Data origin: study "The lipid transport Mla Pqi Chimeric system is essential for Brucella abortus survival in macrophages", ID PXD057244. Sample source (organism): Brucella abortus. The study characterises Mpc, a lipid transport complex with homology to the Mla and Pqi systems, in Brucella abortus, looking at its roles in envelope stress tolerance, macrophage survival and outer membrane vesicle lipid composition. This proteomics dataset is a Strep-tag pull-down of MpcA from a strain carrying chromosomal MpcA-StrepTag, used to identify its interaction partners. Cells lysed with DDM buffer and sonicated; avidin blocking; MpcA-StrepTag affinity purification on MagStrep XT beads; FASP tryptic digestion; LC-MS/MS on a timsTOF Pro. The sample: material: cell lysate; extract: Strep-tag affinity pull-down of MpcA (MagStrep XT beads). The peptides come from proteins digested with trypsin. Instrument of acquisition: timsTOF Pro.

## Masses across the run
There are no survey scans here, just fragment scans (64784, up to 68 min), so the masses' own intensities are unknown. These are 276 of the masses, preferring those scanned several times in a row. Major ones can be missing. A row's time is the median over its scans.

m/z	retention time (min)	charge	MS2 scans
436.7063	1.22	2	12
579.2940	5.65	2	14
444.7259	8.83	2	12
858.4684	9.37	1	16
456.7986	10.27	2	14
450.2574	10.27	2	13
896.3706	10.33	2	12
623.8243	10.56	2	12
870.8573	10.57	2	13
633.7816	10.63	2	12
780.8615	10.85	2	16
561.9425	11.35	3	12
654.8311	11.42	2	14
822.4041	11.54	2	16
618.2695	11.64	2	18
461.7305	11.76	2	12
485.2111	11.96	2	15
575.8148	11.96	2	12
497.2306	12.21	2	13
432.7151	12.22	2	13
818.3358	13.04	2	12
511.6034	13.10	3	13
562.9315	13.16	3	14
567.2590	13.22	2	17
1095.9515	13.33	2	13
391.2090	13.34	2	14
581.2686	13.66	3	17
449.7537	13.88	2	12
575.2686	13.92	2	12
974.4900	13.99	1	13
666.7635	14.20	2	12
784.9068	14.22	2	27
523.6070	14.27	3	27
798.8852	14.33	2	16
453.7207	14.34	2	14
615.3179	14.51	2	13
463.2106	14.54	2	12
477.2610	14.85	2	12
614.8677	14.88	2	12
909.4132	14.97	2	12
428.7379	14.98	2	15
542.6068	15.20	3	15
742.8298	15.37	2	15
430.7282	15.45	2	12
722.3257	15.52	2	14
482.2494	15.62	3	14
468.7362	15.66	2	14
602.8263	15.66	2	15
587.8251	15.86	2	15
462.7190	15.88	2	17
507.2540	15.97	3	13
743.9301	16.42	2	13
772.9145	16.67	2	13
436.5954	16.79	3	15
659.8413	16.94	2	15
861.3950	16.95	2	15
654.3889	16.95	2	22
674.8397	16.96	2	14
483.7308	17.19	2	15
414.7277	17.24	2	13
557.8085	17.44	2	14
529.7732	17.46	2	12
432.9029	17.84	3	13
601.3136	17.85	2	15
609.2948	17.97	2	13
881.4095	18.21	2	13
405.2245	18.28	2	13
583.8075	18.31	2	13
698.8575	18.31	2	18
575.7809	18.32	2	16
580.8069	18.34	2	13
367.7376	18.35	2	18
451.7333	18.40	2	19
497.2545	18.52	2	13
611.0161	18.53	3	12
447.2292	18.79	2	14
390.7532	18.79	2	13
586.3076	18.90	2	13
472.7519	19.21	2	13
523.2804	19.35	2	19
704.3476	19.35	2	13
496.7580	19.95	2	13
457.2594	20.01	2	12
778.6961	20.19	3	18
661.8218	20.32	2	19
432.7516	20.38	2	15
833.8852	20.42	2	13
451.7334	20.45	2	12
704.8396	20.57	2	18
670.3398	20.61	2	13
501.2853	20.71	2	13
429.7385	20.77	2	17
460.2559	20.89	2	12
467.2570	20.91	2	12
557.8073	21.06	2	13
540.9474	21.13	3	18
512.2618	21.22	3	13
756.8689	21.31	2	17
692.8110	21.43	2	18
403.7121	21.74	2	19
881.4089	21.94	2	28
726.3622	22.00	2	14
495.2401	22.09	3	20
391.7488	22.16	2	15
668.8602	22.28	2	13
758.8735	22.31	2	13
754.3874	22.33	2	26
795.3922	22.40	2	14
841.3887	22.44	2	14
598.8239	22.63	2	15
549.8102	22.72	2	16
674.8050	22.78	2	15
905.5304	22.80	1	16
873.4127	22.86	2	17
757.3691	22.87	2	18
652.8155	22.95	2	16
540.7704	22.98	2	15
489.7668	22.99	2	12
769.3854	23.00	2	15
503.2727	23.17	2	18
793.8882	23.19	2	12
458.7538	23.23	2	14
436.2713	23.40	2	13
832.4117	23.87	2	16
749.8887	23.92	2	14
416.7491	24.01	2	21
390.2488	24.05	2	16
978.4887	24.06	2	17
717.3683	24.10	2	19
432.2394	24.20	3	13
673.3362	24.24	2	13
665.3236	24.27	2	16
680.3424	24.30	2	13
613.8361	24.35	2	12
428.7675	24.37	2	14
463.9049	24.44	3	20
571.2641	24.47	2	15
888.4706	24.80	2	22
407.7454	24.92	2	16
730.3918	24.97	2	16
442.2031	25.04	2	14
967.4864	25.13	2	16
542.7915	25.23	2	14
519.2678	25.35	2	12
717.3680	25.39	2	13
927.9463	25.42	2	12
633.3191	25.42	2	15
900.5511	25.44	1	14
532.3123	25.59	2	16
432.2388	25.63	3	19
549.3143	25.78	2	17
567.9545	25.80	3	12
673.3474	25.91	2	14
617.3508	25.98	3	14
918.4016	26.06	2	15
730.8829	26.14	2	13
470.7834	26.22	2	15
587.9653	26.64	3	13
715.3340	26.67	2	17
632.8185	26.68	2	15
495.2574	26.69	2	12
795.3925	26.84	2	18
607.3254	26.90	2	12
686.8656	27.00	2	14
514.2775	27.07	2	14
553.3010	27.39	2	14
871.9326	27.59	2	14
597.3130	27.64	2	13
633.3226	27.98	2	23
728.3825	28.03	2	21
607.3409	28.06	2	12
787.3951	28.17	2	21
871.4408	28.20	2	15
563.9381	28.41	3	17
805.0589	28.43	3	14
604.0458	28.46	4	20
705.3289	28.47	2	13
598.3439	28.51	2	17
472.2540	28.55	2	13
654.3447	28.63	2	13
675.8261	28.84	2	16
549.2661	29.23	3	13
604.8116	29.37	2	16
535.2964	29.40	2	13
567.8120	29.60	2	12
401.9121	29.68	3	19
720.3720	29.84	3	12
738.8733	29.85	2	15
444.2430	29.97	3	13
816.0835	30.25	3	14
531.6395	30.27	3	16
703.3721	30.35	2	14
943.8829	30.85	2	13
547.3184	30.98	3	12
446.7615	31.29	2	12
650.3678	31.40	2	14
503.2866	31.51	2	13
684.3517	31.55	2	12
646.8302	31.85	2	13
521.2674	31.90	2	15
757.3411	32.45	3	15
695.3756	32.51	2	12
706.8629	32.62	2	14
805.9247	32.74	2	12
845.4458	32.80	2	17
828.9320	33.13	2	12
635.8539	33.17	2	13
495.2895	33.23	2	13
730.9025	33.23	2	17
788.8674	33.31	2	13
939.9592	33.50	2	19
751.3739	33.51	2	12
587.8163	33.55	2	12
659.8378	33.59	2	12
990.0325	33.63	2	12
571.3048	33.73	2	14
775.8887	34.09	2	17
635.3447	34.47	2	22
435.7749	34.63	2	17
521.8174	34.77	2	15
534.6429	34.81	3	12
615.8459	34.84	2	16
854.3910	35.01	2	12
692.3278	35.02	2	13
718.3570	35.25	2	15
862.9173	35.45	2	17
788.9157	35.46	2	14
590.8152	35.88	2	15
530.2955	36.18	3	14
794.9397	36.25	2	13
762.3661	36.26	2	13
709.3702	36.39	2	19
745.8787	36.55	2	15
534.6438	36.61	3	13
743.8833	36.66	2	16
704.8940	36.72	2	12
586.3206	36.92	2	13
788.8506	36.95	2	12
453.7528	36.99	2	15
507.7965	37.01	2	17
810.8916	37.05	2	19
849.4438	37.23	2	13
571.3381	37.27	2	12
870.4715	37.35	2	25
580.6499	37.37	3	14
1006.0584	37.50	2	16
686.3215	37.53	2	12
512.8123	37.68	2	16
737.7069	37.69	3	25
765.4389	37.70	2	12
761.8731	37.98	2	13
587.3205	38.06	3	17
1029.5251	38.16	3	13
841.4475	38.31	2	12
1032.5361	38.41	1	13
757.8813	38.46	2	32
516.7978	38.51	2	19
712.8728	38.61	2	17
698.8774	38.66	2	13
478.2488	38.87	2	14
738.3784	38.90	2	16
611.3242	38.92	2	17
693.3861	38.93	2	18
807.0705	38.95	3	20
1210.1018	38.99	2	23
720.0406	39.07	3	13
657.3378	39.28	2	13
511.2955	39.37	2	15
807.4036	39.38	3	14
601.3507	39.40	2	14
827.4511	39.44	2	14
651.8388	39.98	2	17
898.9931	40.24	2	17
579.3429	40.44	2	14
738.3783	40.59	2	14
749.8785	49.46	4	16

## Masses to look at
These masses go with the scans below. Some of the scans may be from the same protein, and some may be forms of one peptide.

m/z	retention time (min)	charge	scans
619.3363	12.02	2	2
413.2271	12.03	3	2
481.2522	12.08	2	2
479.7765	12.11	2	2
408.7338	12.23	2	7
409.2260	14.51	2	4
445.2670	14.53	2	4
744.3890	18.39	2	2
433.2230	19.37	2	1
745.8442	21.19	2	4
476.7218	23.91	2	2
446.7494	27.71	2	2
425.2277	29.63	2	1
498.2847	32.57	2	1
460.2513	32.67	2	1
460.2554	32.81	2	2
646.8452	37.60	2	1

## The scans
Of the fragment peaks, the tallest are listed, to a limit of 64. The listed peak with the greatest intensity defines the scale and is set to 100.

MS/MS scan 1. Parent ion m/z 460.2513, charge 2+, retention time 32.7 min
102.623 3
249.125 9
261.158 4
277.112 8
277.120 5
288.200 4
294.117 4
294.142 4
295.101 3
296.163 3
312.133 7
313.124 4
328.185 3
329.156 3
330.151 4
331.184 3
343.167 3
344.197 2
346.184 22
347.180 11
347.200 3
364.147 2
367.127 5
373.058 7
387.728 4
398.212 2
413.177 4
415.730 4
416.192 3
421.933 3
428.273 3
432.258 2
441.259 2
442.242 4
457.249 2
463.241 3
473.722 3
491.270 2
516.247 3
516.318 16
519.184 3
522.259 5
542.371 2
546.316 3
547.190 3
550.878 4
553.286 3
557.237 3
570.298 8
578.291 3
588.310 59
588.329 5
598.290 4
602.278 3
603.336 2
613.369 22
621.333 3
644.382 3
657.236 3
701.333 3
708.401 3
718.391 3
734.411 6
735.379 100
Matched peaks: 346.184 -> y3 | 588.310 -> y5 | 735.379 -> y6 | 329.156 -> y3-NH3 | 441.259 -> y4-H2O | 442.242 -> y4-NH3 | 570.298 -> y5-H2O | 415.730 -> y7-H2O^2+ | 249.125 -> internal FE-CO | 261.158 -> internal LF | 277.120 -> internal FE
Candidate: ALFEIGNR
Probability correct: 80%

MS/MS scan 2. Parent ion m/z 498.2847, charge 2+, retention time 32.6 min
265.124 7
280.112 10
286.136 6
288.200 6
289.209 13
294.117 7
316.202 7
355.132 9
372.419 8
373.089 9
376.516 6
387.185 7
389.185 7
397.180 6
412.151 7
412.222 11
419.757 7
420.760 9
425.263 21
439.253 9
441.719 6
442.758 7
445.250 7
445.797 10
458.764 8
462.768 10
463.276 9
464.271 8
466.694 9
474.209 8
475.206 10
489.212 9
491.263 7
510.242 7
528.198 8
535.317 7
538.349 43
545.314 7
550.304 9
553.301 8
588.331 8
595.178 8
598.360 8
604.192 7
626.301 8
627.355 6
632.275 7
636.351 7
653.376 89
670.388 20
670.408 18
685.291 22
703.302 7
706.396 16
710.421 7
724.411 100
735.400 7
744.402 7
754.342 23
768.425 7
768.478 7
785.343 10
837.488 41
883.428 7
Matched peaks: 425.263 -> y3 | 538.349 -> y4 | 653.376 -> y5 | 724.411 -> y6 | 837.488 -> y7 | 462.768 -> y8^2+ | 636.351 -> y5-NH3 | 706.396 -> y6-H2O | 553.301 -> b6-H2O | 387.185 -> internal SIAD
Candidate: ASIADILHR
Probability correct: 99%

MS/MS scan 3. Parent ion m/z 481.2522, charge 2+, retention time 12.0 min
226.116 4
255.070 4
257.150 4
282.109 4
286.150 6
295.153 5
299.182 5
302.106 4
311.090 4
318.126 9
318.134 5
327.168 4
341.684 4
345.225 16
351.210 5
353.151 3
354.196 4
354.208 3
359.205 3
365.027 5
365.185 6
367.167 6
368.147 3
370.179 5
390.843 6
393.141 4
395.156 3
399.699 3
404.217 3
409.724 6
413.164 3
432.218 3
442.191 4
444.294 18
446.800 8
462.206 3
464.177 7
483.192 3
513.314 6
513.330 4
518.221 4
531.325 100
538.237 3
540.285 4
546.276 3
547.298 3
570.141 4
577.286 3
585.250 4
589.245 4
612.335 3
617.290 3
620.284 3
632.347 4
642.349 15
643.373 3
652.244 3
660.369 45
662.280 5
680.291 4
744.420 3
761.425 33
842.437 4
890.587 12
Matched peaks: 345.225 -> y3 | 444.294 -> y4 | 531.325 -> y5 | 660.369 -> y6 | 761.425 -> y7 | 617.290 -> b6 | 513.314 -> y5-H2O | 642.349 -> y6-H2O | 413.164 -> b4-H2O
Candidate: EATESVVAR
Probability correct: 99%

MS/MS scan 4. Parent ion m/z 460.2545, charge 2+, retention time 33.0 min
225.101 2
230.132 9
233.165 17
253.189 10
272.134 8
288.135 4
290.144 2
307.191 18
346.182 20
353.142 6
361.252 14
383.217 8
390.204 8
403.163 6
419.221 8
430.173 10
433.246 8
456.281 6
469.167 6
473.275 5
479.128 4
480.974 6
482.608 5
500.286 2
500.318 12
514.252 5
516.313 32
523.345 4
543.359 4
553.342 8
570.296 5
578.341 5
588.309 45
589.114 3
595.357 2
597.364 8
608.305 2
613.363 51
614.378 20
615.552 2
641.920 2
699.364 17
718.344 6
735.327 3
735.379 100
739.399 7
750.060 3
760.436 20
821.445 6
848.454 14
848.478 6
Matched peaks: 346.182 -> y3 | 588.309 -> y5 | 735.379 -> y6 | 848.454 -> y7 | 272.134 -> y2-NH3 | 570.296 -> y5-H2O | 718.344 -> y6-NH3 | 390.204 -> internal LFE
Candidate: ALFEIGNR
Probability correct: 98%

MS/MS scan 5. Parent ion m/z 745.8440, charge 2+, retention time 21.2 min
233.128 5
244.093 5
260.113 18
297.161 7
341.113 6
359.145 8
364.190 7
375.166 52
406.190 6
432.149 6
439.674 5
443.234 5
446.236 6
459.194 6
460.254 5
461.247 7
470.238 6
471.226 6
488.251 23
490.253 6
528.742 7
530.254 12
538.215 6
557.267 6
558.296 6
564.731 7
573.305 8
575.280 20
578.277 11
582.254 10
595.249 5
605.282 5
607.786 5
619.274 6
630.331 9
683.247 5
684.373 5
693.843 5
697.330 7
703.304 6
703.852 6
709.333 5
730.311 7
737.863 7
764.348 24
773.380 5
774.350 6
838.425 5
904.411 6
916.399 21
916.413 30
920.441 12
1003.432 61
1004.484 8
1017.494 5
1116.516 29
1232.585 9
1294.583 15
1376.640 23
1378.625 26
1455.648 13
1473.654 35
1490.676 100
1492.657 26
Matched peaks: 446.236 -> y4 | 1003.432 -> y9 | 1116.516 -> y10 | 1376.640 -> y12 | 375.166 -> b3 | 488.251 -> b4 | 575.280 -> b5 | 916.399 -> b8 | 470.238 -> b4-H2O | 471.226 -> b4-NH3 | 557.267 -> b5-H2O | 460.254 -> a4 | 1490.676 -> parent | 364.190 -> internal YIS | 558.296 -> internal PYISP
Candidate: NPYISPDEEAAER
Probability correct: 99%

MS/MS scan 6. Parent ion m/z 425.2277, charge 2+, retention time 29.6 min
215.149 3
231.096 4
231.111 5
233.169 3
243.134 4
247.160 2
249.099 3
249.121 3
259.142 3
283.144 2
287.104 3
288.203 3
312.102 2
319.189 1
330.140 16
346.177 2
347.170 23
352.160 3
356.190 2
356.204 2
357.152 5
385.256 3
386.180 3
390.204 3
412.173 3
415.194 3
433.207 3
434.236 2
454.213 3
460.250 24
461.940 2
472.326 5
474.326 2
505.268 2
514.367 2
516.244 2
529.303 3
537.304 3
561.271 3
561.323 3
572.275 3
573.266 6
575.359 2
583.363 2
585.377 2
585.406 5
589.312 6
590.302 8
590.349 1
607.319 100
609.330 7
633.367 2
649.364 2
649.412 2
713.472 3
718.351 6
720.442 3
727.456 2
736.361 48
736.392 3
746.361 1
Matched peaks: 347.170 -> y3 | 460.250 -> y4 | 607.319 -> y5 | 736.361 -> y6 | 243.134 -> b2 | 390.204 -> b3 | 330.140 -> y3-NH3 | 589.312 -> y5-H2O | 718.351 -> y6-H2O | 433.207 -> internal FLGD
Candidate: LEFLGDR
Probability correct: 99%

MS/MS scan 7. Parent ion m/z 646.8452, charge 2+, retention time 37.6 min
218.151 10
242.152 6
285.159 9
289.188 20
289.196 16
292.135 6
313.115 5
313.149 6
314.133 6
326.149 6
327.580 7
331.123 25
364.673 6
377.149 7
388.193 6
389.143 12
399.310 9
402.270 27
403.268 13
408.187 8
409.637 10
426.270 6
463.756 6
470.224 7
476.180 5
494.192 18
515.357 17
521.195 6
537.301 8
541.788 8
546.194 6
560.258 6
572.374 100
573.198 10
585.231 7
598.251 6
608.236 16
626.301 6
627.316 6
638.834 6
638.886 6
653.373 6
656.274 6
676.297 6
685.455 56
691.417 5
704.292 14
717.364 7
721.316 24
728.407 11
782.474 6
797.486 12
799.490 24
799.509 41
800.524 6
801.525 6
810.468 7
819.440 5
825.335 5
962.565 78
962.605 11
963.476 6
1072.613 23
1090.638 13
Matched peaks: 218.151 -> y2 | 289.188 -> y3 | 402.270 -> y4 | 515.357 -> y5 | 572.374 -> y6 | 685.455 -> y7 | 799.509 -> y8 | 962.565 -> y9 | 1090.638 -> y10 | 331.123 -> b3 | 494.192 -> b4 | 608.236 -> b5 | 721.316 -> b6 | 782.474 -> y8-NH3 | 537.301 -> y10-NH3^2+ | 313.115 -> b3-H2O | 476.180 -> b4-H2O | 704.292 -> b6-NH3
Candidate: DSQYNLGILAAK
Probability correct: 99%

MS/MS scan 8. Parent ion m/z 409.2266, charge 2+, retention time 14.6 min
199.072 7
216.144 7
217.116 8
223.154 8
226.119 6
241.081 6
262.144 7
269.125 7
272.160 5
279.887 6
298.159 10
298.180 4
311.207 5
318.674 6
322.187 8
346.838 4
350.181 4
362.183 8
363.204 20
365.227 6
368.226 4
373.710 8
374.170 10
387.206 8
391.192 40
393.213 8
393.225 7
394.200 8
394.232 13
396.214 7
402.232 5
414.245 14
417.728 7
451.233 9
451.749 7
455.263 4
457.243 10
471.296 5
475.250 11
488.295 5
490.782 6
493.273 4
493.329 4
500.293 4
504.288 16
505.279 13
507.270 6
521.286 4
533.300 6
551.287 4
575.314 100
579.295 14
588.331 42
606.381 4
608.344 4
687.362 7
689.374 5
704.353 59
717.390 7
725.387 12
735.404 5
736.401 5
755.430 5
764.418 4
Matched peaks: 391.192 -> y3 | 575.314 -> y5 | 704.353 -> y6 | 374.170 -> y3-NH3 | 272.160 -> internal AIS
Candidate: LEAISER
Probability correct: 80%

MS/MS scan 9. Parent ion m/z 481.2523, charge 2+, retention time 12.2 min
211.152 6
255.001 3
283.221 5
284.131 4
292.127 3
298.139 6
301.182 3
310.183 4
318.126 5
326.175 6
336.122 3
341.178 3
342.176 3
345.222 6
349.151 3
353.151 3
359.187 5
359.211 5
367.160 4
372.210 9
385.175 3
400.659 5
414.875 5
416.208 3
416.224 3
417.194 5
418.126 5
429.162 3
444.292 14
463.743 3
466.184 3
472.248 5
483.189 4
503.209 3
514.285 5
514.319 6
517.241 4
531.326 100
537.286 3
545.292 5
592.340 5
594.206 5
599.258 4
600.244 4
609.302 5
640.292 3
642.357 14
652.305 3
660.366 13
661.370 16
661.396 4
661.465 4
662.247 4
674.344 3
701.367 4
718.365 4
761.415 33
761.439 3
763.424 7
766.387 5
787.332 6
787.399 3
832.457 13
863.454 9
The same precursor as scan 3 and at about the same time. The peaks in common include that scan's y3, y4, y5, y6 and y7.
Matched peaks: 345.222 -> y3 | 444.292 -> y4 | 531.326 -> y5 | 660.366 -> y6 | 761.415 -> y7 | 832.457 -> y8 | 642.357 -> y6-H2O | 372.210 -> y7-H2O^2+ | 599.258 -> b6-H2O | 472.248 -> parent-H2O^2+
Candidate: EATESVVAR
Probability correct: 99%

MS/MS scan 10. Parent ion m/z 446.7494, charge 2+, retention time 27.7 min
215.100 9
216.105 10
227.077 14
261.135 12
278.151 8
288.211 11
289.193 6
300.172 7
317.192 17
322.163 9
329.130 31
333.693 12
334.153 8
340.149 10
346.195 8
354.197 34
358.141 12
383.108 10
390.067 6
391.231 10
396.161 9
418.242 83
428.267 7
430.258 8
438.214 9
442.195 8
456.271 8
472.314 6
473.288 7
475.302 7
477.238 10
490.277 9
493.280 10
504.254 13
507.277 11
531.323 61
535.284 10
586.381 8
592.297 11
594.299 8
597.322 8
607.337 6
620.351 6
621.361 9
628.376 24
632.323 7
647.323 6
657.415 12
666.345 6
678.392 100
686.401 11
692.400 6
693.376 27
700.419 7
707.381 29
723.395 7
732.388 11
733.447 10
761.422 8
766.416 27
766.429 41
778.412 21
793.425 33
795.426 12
Matched peaks: 317.192 -> y3 | 418.242 -> y4 | 531.323 -> y5 | 678.392 -> y6 | 793.425 -> y7 | 215.100 -> b2 | 300.172 -> y3-NH3
Candidate: VDFITAAR
Probability correct: 99%

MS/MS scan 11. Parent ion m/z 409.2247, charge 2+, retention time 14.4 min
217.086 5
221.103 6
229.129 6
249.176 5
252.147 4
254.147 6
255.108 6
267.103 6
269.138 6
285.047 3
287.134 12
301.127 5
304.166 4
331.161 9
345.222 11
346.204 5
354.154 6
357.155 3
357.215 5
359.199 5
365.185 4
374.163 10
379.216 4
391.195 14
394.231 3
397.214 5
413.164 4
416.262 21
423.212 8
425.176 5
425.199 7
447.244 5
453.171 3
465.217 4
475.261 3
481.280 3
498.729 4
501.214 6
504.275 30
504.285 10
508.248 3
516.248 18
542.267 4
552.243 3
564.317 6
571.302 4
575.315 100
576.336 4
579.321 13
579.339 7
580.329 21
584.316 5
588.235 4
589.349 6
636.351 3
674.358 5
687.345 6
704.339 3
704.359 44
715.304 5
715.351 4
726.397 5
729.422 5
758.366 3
Matched peaks: 304.166 -> y2 | 391.195 -> y3 | 504.275 -> y4 | 575.315 -> y5 | 704.359 -> y6 | 287.134 -> y2-NH3 | 374.163 -> y3-NH3
Candidate: LEAISER
Probability correct: 98%

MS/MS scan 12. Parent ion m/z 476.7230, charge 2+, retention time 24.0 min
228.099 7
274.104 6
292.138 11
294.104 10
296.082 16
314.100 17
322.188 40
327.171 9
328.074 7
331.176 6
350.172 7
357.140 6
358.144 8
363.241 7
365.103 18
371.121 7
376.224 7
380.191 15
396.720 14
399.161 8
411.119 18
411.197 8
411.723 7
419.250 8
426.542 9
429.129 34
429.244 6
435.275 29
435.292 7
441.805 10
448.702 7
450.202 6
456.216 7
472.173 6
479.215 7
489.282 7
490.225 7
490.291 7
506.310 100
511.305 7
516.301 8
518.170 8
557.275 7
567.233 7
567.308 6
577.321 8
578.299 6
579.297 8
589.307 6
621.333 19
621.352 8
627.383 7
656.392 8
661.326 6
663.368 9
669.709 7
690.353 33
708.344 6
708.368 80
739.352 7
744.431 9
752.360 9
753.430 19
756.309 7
Matched peaks: 322.188 -> y2 | 435.275 -> y3 | 506.310 -> y4 | 621.333 -> y5 | 708.368 -> y6 | 518.170 -> b5 | 489.282 -> y4-NH3 | 690.353 -> y6-H2O | 314.100 -> b3-H2O | 429.129 -> b4-H2O | 274.104 -> internal SDA
Candidate: EDSDALFR
Probability correct: 99%

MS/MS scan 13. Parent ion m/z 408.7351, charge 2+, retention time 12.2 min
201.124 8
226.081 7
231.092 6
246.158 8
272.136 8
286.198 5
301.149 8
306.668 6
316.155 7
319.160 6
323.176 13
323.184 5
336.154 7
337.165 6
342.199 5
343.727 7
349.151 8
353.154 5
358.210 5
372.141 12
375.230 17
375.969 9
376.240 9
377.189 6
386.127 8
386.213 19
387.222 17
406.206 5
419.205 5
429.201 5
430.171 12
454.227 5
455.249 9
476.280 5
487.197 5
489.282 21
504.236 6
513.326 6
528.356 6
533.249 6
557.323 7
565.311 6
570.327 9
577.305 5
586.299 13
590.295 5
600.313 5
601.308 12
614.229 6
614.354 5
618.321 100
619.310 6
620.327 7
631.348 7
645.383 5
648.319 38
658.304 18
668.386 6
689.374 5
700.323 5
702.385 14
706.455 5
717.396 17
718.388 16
Matched peaks: 375.230 -> y3 | 489.282 -> y4 | 618.321 -> y5 | 717.396 -> y6 | 358.210 -> y3-NH3 | 600.313 -> y5-H2O | 301.149 -> y5-NH3^2+
Candidate: VVENLSR
Probability correct: 75%

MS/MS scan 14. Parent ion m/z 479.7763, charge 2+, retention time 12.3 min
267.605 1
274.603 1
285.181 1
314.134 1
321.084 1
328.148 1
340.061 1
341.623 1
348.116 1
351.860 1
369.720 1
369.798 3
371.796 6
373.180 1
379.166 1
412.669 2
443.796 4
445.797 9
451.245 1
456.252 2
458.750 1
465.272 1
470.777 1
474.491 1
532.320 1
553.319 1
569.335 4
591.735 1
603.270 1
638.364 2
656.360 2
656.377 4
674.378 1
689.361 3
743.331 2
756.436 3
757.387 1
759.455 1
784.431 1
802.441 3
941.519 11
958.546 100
Matched peaks: 689.361 -> y6 | 802.441 -> y7 | 456.252 -> b4 | 569.335 -> b5 | 656.377 -> b6 | 784.431 -> b7 | 373.180 -> y3-NH3 | 638.364 -> b6-H2O | 756.436 -> a7 | 470.777 -> parent-H2O^2+ | 958.546 -> parent
Candidate: RLGELSQR
Probability correct: 90%

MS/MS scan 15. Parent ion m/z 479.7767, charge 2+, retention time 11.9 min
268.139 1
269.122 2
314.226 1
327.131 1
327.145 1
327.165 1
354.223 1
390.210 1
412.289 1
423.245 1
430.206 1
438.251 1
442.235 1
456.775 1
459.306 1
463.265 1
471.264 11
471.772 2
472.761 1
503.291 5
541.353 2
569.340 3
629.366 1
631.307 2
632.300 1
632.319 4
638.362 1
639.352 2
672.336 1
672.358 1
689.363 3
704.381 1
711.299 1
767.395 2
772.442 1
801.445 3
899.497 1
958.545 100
Matched peaks: 390.210 -> y3 | 503.291 -> y4 | 689.363 -> y6 | 569.340 -> b5 | 672.336 -> y6-NH3 | 438.251 -> b4-H2O | 638.362 -> b6-H2O | 639.352 -> b6-NH3 | 767.395 -> b7-NH3 | 471.264 -> parent-NH3^2+ | 958.545 -> parent
Candidate: RLGELSQR
Probability correct: 90%

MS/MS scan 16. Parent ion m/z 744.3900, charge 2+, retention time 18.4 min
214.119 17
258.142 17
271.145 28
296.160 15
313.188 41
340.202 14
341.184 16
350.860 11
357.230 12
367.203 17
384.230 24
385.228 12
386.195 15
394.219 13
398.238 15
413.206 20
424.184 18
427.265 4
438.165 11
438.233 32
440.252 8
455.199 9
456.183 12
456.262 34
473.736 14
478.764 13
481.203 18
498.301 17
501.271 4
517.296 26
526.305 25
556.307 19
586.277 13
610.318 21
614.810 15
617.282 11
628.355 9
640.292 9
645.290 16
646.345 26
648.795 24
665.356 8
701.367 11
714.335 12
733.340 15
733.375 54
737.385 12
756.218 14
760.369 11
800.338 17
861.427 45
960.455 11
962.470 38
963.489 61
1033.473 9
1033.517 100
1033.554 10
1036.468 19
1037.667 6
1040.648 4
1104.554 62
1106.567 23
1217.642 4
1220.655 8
Matched peaks: 517.296 -> y4 | 646.345 -> y5 | 733.375 -> y6 | 861.427 -> y7 | 962.470 -> y8 | 1033.517 -> y9 | 1104.554 -> y10 | 1217.642 -> y11 | 271.145 -> b3 | 384.230 -> b4 | 526.305 -> b6 | 258.142 -> y2-H2O | 367.203 -> b4-NH3 | 438.233 -> b5-NH3 | 610.318 -> b7-NH3 | 737.385 -> b8-H2O | 313.188 -> internal AQL
Candidate: AAQLAATQSEQIEK
Probability correct: 99%

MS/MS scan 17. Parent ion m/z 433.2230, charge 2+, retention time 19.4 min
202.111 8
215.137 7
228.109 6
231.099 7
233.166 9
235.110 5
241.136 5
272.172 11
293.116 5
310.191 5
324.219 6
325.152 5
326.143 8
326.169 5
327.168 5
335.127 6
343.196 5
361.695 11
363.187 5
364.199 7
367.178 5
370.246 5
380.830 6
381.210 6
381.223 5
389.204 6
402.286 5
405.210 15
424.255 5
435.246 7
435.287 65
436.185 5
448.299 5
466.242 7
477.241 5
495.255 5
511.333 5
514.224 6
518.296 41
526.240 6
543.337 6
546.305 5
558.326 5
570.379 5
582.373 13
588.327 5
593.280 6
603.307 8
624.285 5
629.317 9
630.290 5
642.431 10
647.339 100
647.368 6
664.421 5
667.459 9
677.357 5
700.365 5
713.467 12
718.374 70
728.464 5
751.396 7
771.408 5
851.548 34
Matched peaks: 405.210 -> y3 | 518.296 -> y4 | 647.339 -> y5 | 718.374 -> y6 | 629.317 -> y5-H2O | 700.365 -> y6-H2O
Candidate: FAELTER
Probability correct: 99%

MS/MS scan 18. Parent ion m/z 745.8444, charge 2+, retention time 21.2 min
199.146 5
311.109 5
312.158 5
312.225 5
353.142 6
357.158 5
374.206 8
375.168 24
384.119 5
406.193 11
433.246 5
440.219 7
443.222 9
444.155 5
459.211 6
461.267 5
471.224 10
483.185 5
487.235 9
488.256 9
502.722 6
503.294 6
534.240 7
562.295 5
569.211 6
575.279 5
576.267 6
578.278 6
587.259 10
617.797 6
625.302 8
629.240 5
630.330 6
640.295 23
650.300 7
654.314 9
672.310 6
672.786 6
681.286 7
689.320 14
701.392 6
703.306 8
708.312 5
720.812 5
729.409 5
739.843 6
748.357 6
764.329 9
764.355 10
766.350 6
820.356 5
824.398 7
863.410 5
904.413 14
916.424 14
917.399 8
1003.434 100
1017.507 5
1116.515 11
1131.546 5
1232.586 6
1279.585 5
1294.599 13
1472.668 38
Same precursor as scan 5 and at about the same time. Recurring here: scan 5's b3, b4, b5, y9 and y10.
Matched peaks: 1003.434 -> y9 | 1116.515 -> y10 | 1279.585 -> y11 | 640.295 -> y11^2+ | 375.168 -> b3 | 488.256 -> b4 | 575.279 -> b5 | 357.158 -> b3-H2O | 471.224 -> b4-NH3 | 374.206 -> internal PYI
Candidate: NPYISPDEEAAER
Probability correct: 90%

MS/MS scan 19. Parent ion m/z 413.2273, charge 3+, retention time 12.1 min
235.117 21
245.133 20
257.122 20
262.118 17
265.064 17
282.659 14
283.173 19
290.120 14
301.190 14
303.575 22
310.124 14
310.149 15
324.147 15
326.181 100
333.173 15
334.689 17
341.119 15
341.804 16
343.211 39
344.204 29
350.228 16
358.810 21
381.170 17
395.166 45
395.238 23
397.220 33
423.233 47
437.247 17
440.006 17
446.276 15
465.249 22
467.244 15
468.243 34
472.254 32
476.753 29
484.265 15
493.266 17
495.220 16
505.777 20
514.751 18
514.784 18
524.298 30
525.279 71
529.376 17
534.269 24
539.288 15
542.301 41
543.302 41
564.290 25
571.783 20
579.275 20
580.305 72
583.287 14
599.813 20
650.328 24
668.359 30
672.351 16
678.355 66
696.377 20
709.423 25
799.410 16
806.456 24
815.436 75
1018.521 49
Matched peaks: 343.211 -> y3 | 542.301 -> y5 | 815.436 -> y8 | 476.753 -> y9^2+ | 423.233 -> b4 | 696.377 -> b7 | 326.181 -> y3-NH3 | 397.220 -> y4-NH3 | 525.279 -> y5-NH3 | 468.243 -> y9-NH3^2+ | 678.355 -> b7-H2O | 395.238 -> a4
Candidate: ALTHSSVQAPAR
Probability correct: 90%

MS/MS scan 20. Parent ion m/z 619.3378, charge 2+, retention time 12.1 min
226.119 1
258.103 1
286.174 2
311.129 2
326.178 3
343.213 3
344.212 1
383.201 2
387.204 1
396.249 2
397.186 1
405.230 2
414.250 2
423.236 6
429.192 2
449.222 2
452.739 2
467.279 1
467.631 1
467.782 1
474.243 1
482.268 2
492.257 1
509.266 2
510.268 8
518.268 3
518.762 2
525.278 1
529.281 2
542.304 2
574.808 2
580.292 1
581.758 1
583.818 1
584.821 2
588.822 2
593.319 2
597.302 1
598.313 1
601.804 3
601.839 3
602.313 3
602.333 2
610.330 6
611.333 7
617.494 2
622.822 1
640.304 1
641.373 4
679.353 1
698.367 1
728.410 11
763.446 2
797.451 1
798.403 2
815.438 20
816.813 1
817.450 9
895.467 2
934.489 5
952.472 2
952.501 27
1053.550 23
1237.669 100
Same neutral mass as scan 19, in a different charge state and at about the same time. The peaks in common include that scan's b4, y3, y5 and y8.
Matched peaks: 343.213 -> y3 | 414.250 -> y4 | 542.304 -> y5 | 641.373 -> y6 | 728.410 -> y7 | 815.438 -> y8 | 952.501 -> y9 | 1053.550 -> y10 | 583.818 -> y11^2+ | 286.174 -> b3 | 423.236 -> b4 | 510.268 -> b5 | 597.302 -> b6 | 895.467 -> b9 | 326.178 -> y3-NH3 | 525.278 -> y5-NH3 | 798.403 -> y8-NH3 | 934.489 -> y9-H2O | 518.268 -> y10-H2O^2+ | 518.762 -> y10-NH3^2+ | 574.808 -> y11-H2O^2+ | 405.230 -> b4-H2O | 492.257 -> b5-H2O | 610.330 -> parent-H2O^2+ | 1237.669 -> parent
Candidate: ALTHSSVQAPAR
Probability correct: 99%

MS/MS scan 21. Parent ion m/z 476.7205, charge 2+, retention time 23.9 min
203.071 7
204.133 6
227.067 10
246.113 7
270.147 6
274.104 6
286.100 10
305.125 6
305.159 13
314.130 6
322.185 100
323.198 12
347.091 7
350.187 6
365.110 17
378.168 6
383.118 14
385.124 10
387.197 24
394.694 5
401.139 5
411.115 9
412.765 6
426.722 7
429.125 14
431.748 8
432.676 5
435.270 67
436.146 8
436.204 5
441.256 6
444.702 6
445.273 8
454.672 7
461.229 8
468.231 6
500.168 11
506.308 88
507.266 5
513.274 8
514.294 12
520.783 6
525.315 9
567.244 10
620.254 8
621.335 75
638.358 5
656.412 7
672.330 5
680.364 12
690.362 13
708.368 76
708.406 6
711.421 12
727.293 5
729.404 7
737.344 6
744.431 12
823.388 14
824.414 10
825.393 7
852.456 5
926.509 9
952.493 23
The same precursor as scan 12 and at about the same time. The peaks in common include that scan's y2, y3, y4, y5 and y6.
Matched peaks: 322.185 -> y2 | 435.270 -> y3 | 506.308 -> y4 | 621.335 -> y5 | 708.368 -> y6 | 823.388 -> y7 | 305.159 -> y2-NH3 | 690.362 -> y6-H2O | 227.067 -> b2-H2O | 429.125 -> b4-H2O | 274.104 -> internal SDA
Candidate: EDSDALFR
Probability correct: 99%

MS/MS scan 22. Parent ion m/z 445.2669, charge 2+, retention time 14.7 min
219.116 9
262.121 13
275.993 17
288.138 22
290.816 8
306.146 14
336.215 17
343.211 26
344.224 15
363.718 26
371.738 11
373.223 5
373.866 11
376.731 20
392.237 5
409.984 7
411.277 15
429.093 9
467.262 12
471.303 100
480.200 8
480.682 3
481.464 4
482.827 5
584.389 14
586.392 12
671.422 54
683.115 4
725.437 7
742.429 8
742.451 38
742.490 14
Matched peaks: 343.211 -> y3 | 471.303 -> y4 | 584.389 -> y5 | 671.422 -> y6 | 336.215 -> y6^2+ | 742.451 -> y7 | 371.738 -> y7^2+ | 219.116 -> b2 | 306.146 -> b3 | 725.437 -> y7-NH3 | 288.138 -> b3-H2O
Candidate: FASLKPAR
Probability correct: 99%

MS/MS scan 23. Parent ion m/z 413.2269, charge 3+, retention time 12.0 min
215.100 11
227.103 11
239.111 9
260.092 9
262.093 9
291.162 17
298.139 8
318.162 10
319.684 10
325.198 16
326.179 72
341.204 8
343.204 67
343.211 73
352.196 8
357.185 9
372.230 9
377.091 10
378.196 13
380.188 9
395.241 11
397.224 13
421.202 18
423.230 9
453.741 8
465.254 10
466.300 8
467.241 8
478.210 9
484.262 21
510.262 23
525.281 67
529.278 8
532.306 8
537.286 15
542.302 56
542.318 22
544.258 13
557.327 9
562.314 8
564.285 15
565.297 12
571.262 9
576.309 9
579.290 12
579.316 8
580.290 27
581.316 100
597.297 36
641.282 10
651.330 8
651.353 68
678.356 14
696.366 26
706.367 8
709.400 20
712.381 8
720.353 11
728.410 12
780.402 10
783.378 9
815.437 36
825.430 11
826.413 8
The same precursor as scan 19 and at about the same time. The peaks in common include scan 19's b4, b7, y3, y5 and y8.
Matched peaks: 343.211 -> y3 | 542.302 -> y5 | 728.410 -> y7 | 815.437 -> y8 | 423.230 -> b4 | 510.262 -> b5 | 597.297 -> b6 | 696.366 -> b7 | 325.198 -> y3-H2O | 326.179 -> y3-NH3 | 397.224 -> y4-NH3 | 525.281 -> y5-NH3 | 579.290 -> b6-H2O | 678.356 -> b7-H2O | 395.241 -> a4 | 352.196 -> internal LTH
Candidate: ALTHSSVQAPAR
Probability correct: 90%

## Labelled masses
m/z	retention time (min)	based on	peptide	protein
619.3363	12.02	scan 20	ALTHSSVQAPAR	rnc
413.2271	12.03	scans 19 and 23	ALTHSSVQAPAR	rnc
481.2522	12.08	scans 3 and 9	EATESVVAR	Peptidoglycan-binding protein (Q578U5)
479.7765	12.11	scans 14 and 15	RLGELSQR	Peptidoglycan-binding protein (Q578U5)
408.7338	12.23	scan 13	VVENLSR (uncertain)	Peptidoglycan-binding protein (Q578U5), if the peptide is right
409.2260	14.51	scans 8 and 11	LEAISER	Peptidoglycan-binding protein (Q578U5)
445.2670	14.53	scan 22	FASLKPAR	Peptidoglycan-binding protein (Q578U5)
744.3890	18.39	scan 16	AAQLAATQSEQIEK	Peptidoglycan-binding protein (Q578U5)
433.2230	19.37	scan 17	FAELTER	Peptidoglycan-binding protein (Q578U5)
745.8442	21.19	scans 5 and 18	NPYISPDEEAAER	Peptidoglycan-binding protein (Q578U5)
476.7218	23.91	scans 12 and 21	EDSDALFR	Peptidoglycan-binding protein (Q578U5)
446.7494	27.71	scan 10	VDFITAAR	Peptidoglycan-binding protein (Q578U5)
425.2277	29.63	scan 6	LEFLGDR	rnc
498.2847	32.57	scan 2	ASIADILHR	Peptidoglycan-binding protein (Q578U5)
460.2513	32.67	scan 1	ALFEIGNR (uncertain)	Peptidoglycan-binding protein (Q578U5), if the peptide is right
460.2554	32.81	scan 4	ALFEIGNR	Peptidoglycan-binding protein (Q578U5)
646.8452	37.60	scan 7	DSQYNLGILAAK	Peptidoglycan-binding protein (Q578U5)

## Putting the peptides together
- Scans 2, 3, 4, 5, 7, 9, 10, 11, 12, 14, 15, 16, 17, 18, 21 and 22: 12 peptides of Peptidoglycan-binding protein (BruAb2_0410, Q578U5). These scans cover residues 52-64, 161-176, 224-230, 253-259, 326-334, 441-448, 507-514, 516-529, 540-548, 687-694 and 758-769 of its 913 residues. Scans 1, 8 and 13 may belong here too.
- Scans 6, 19, 20 and 23: 2 peptides of Ribonuclease 3 (rnc, Q57E81). These scans cover residues 39-50 and 56-62 of its 245 residues.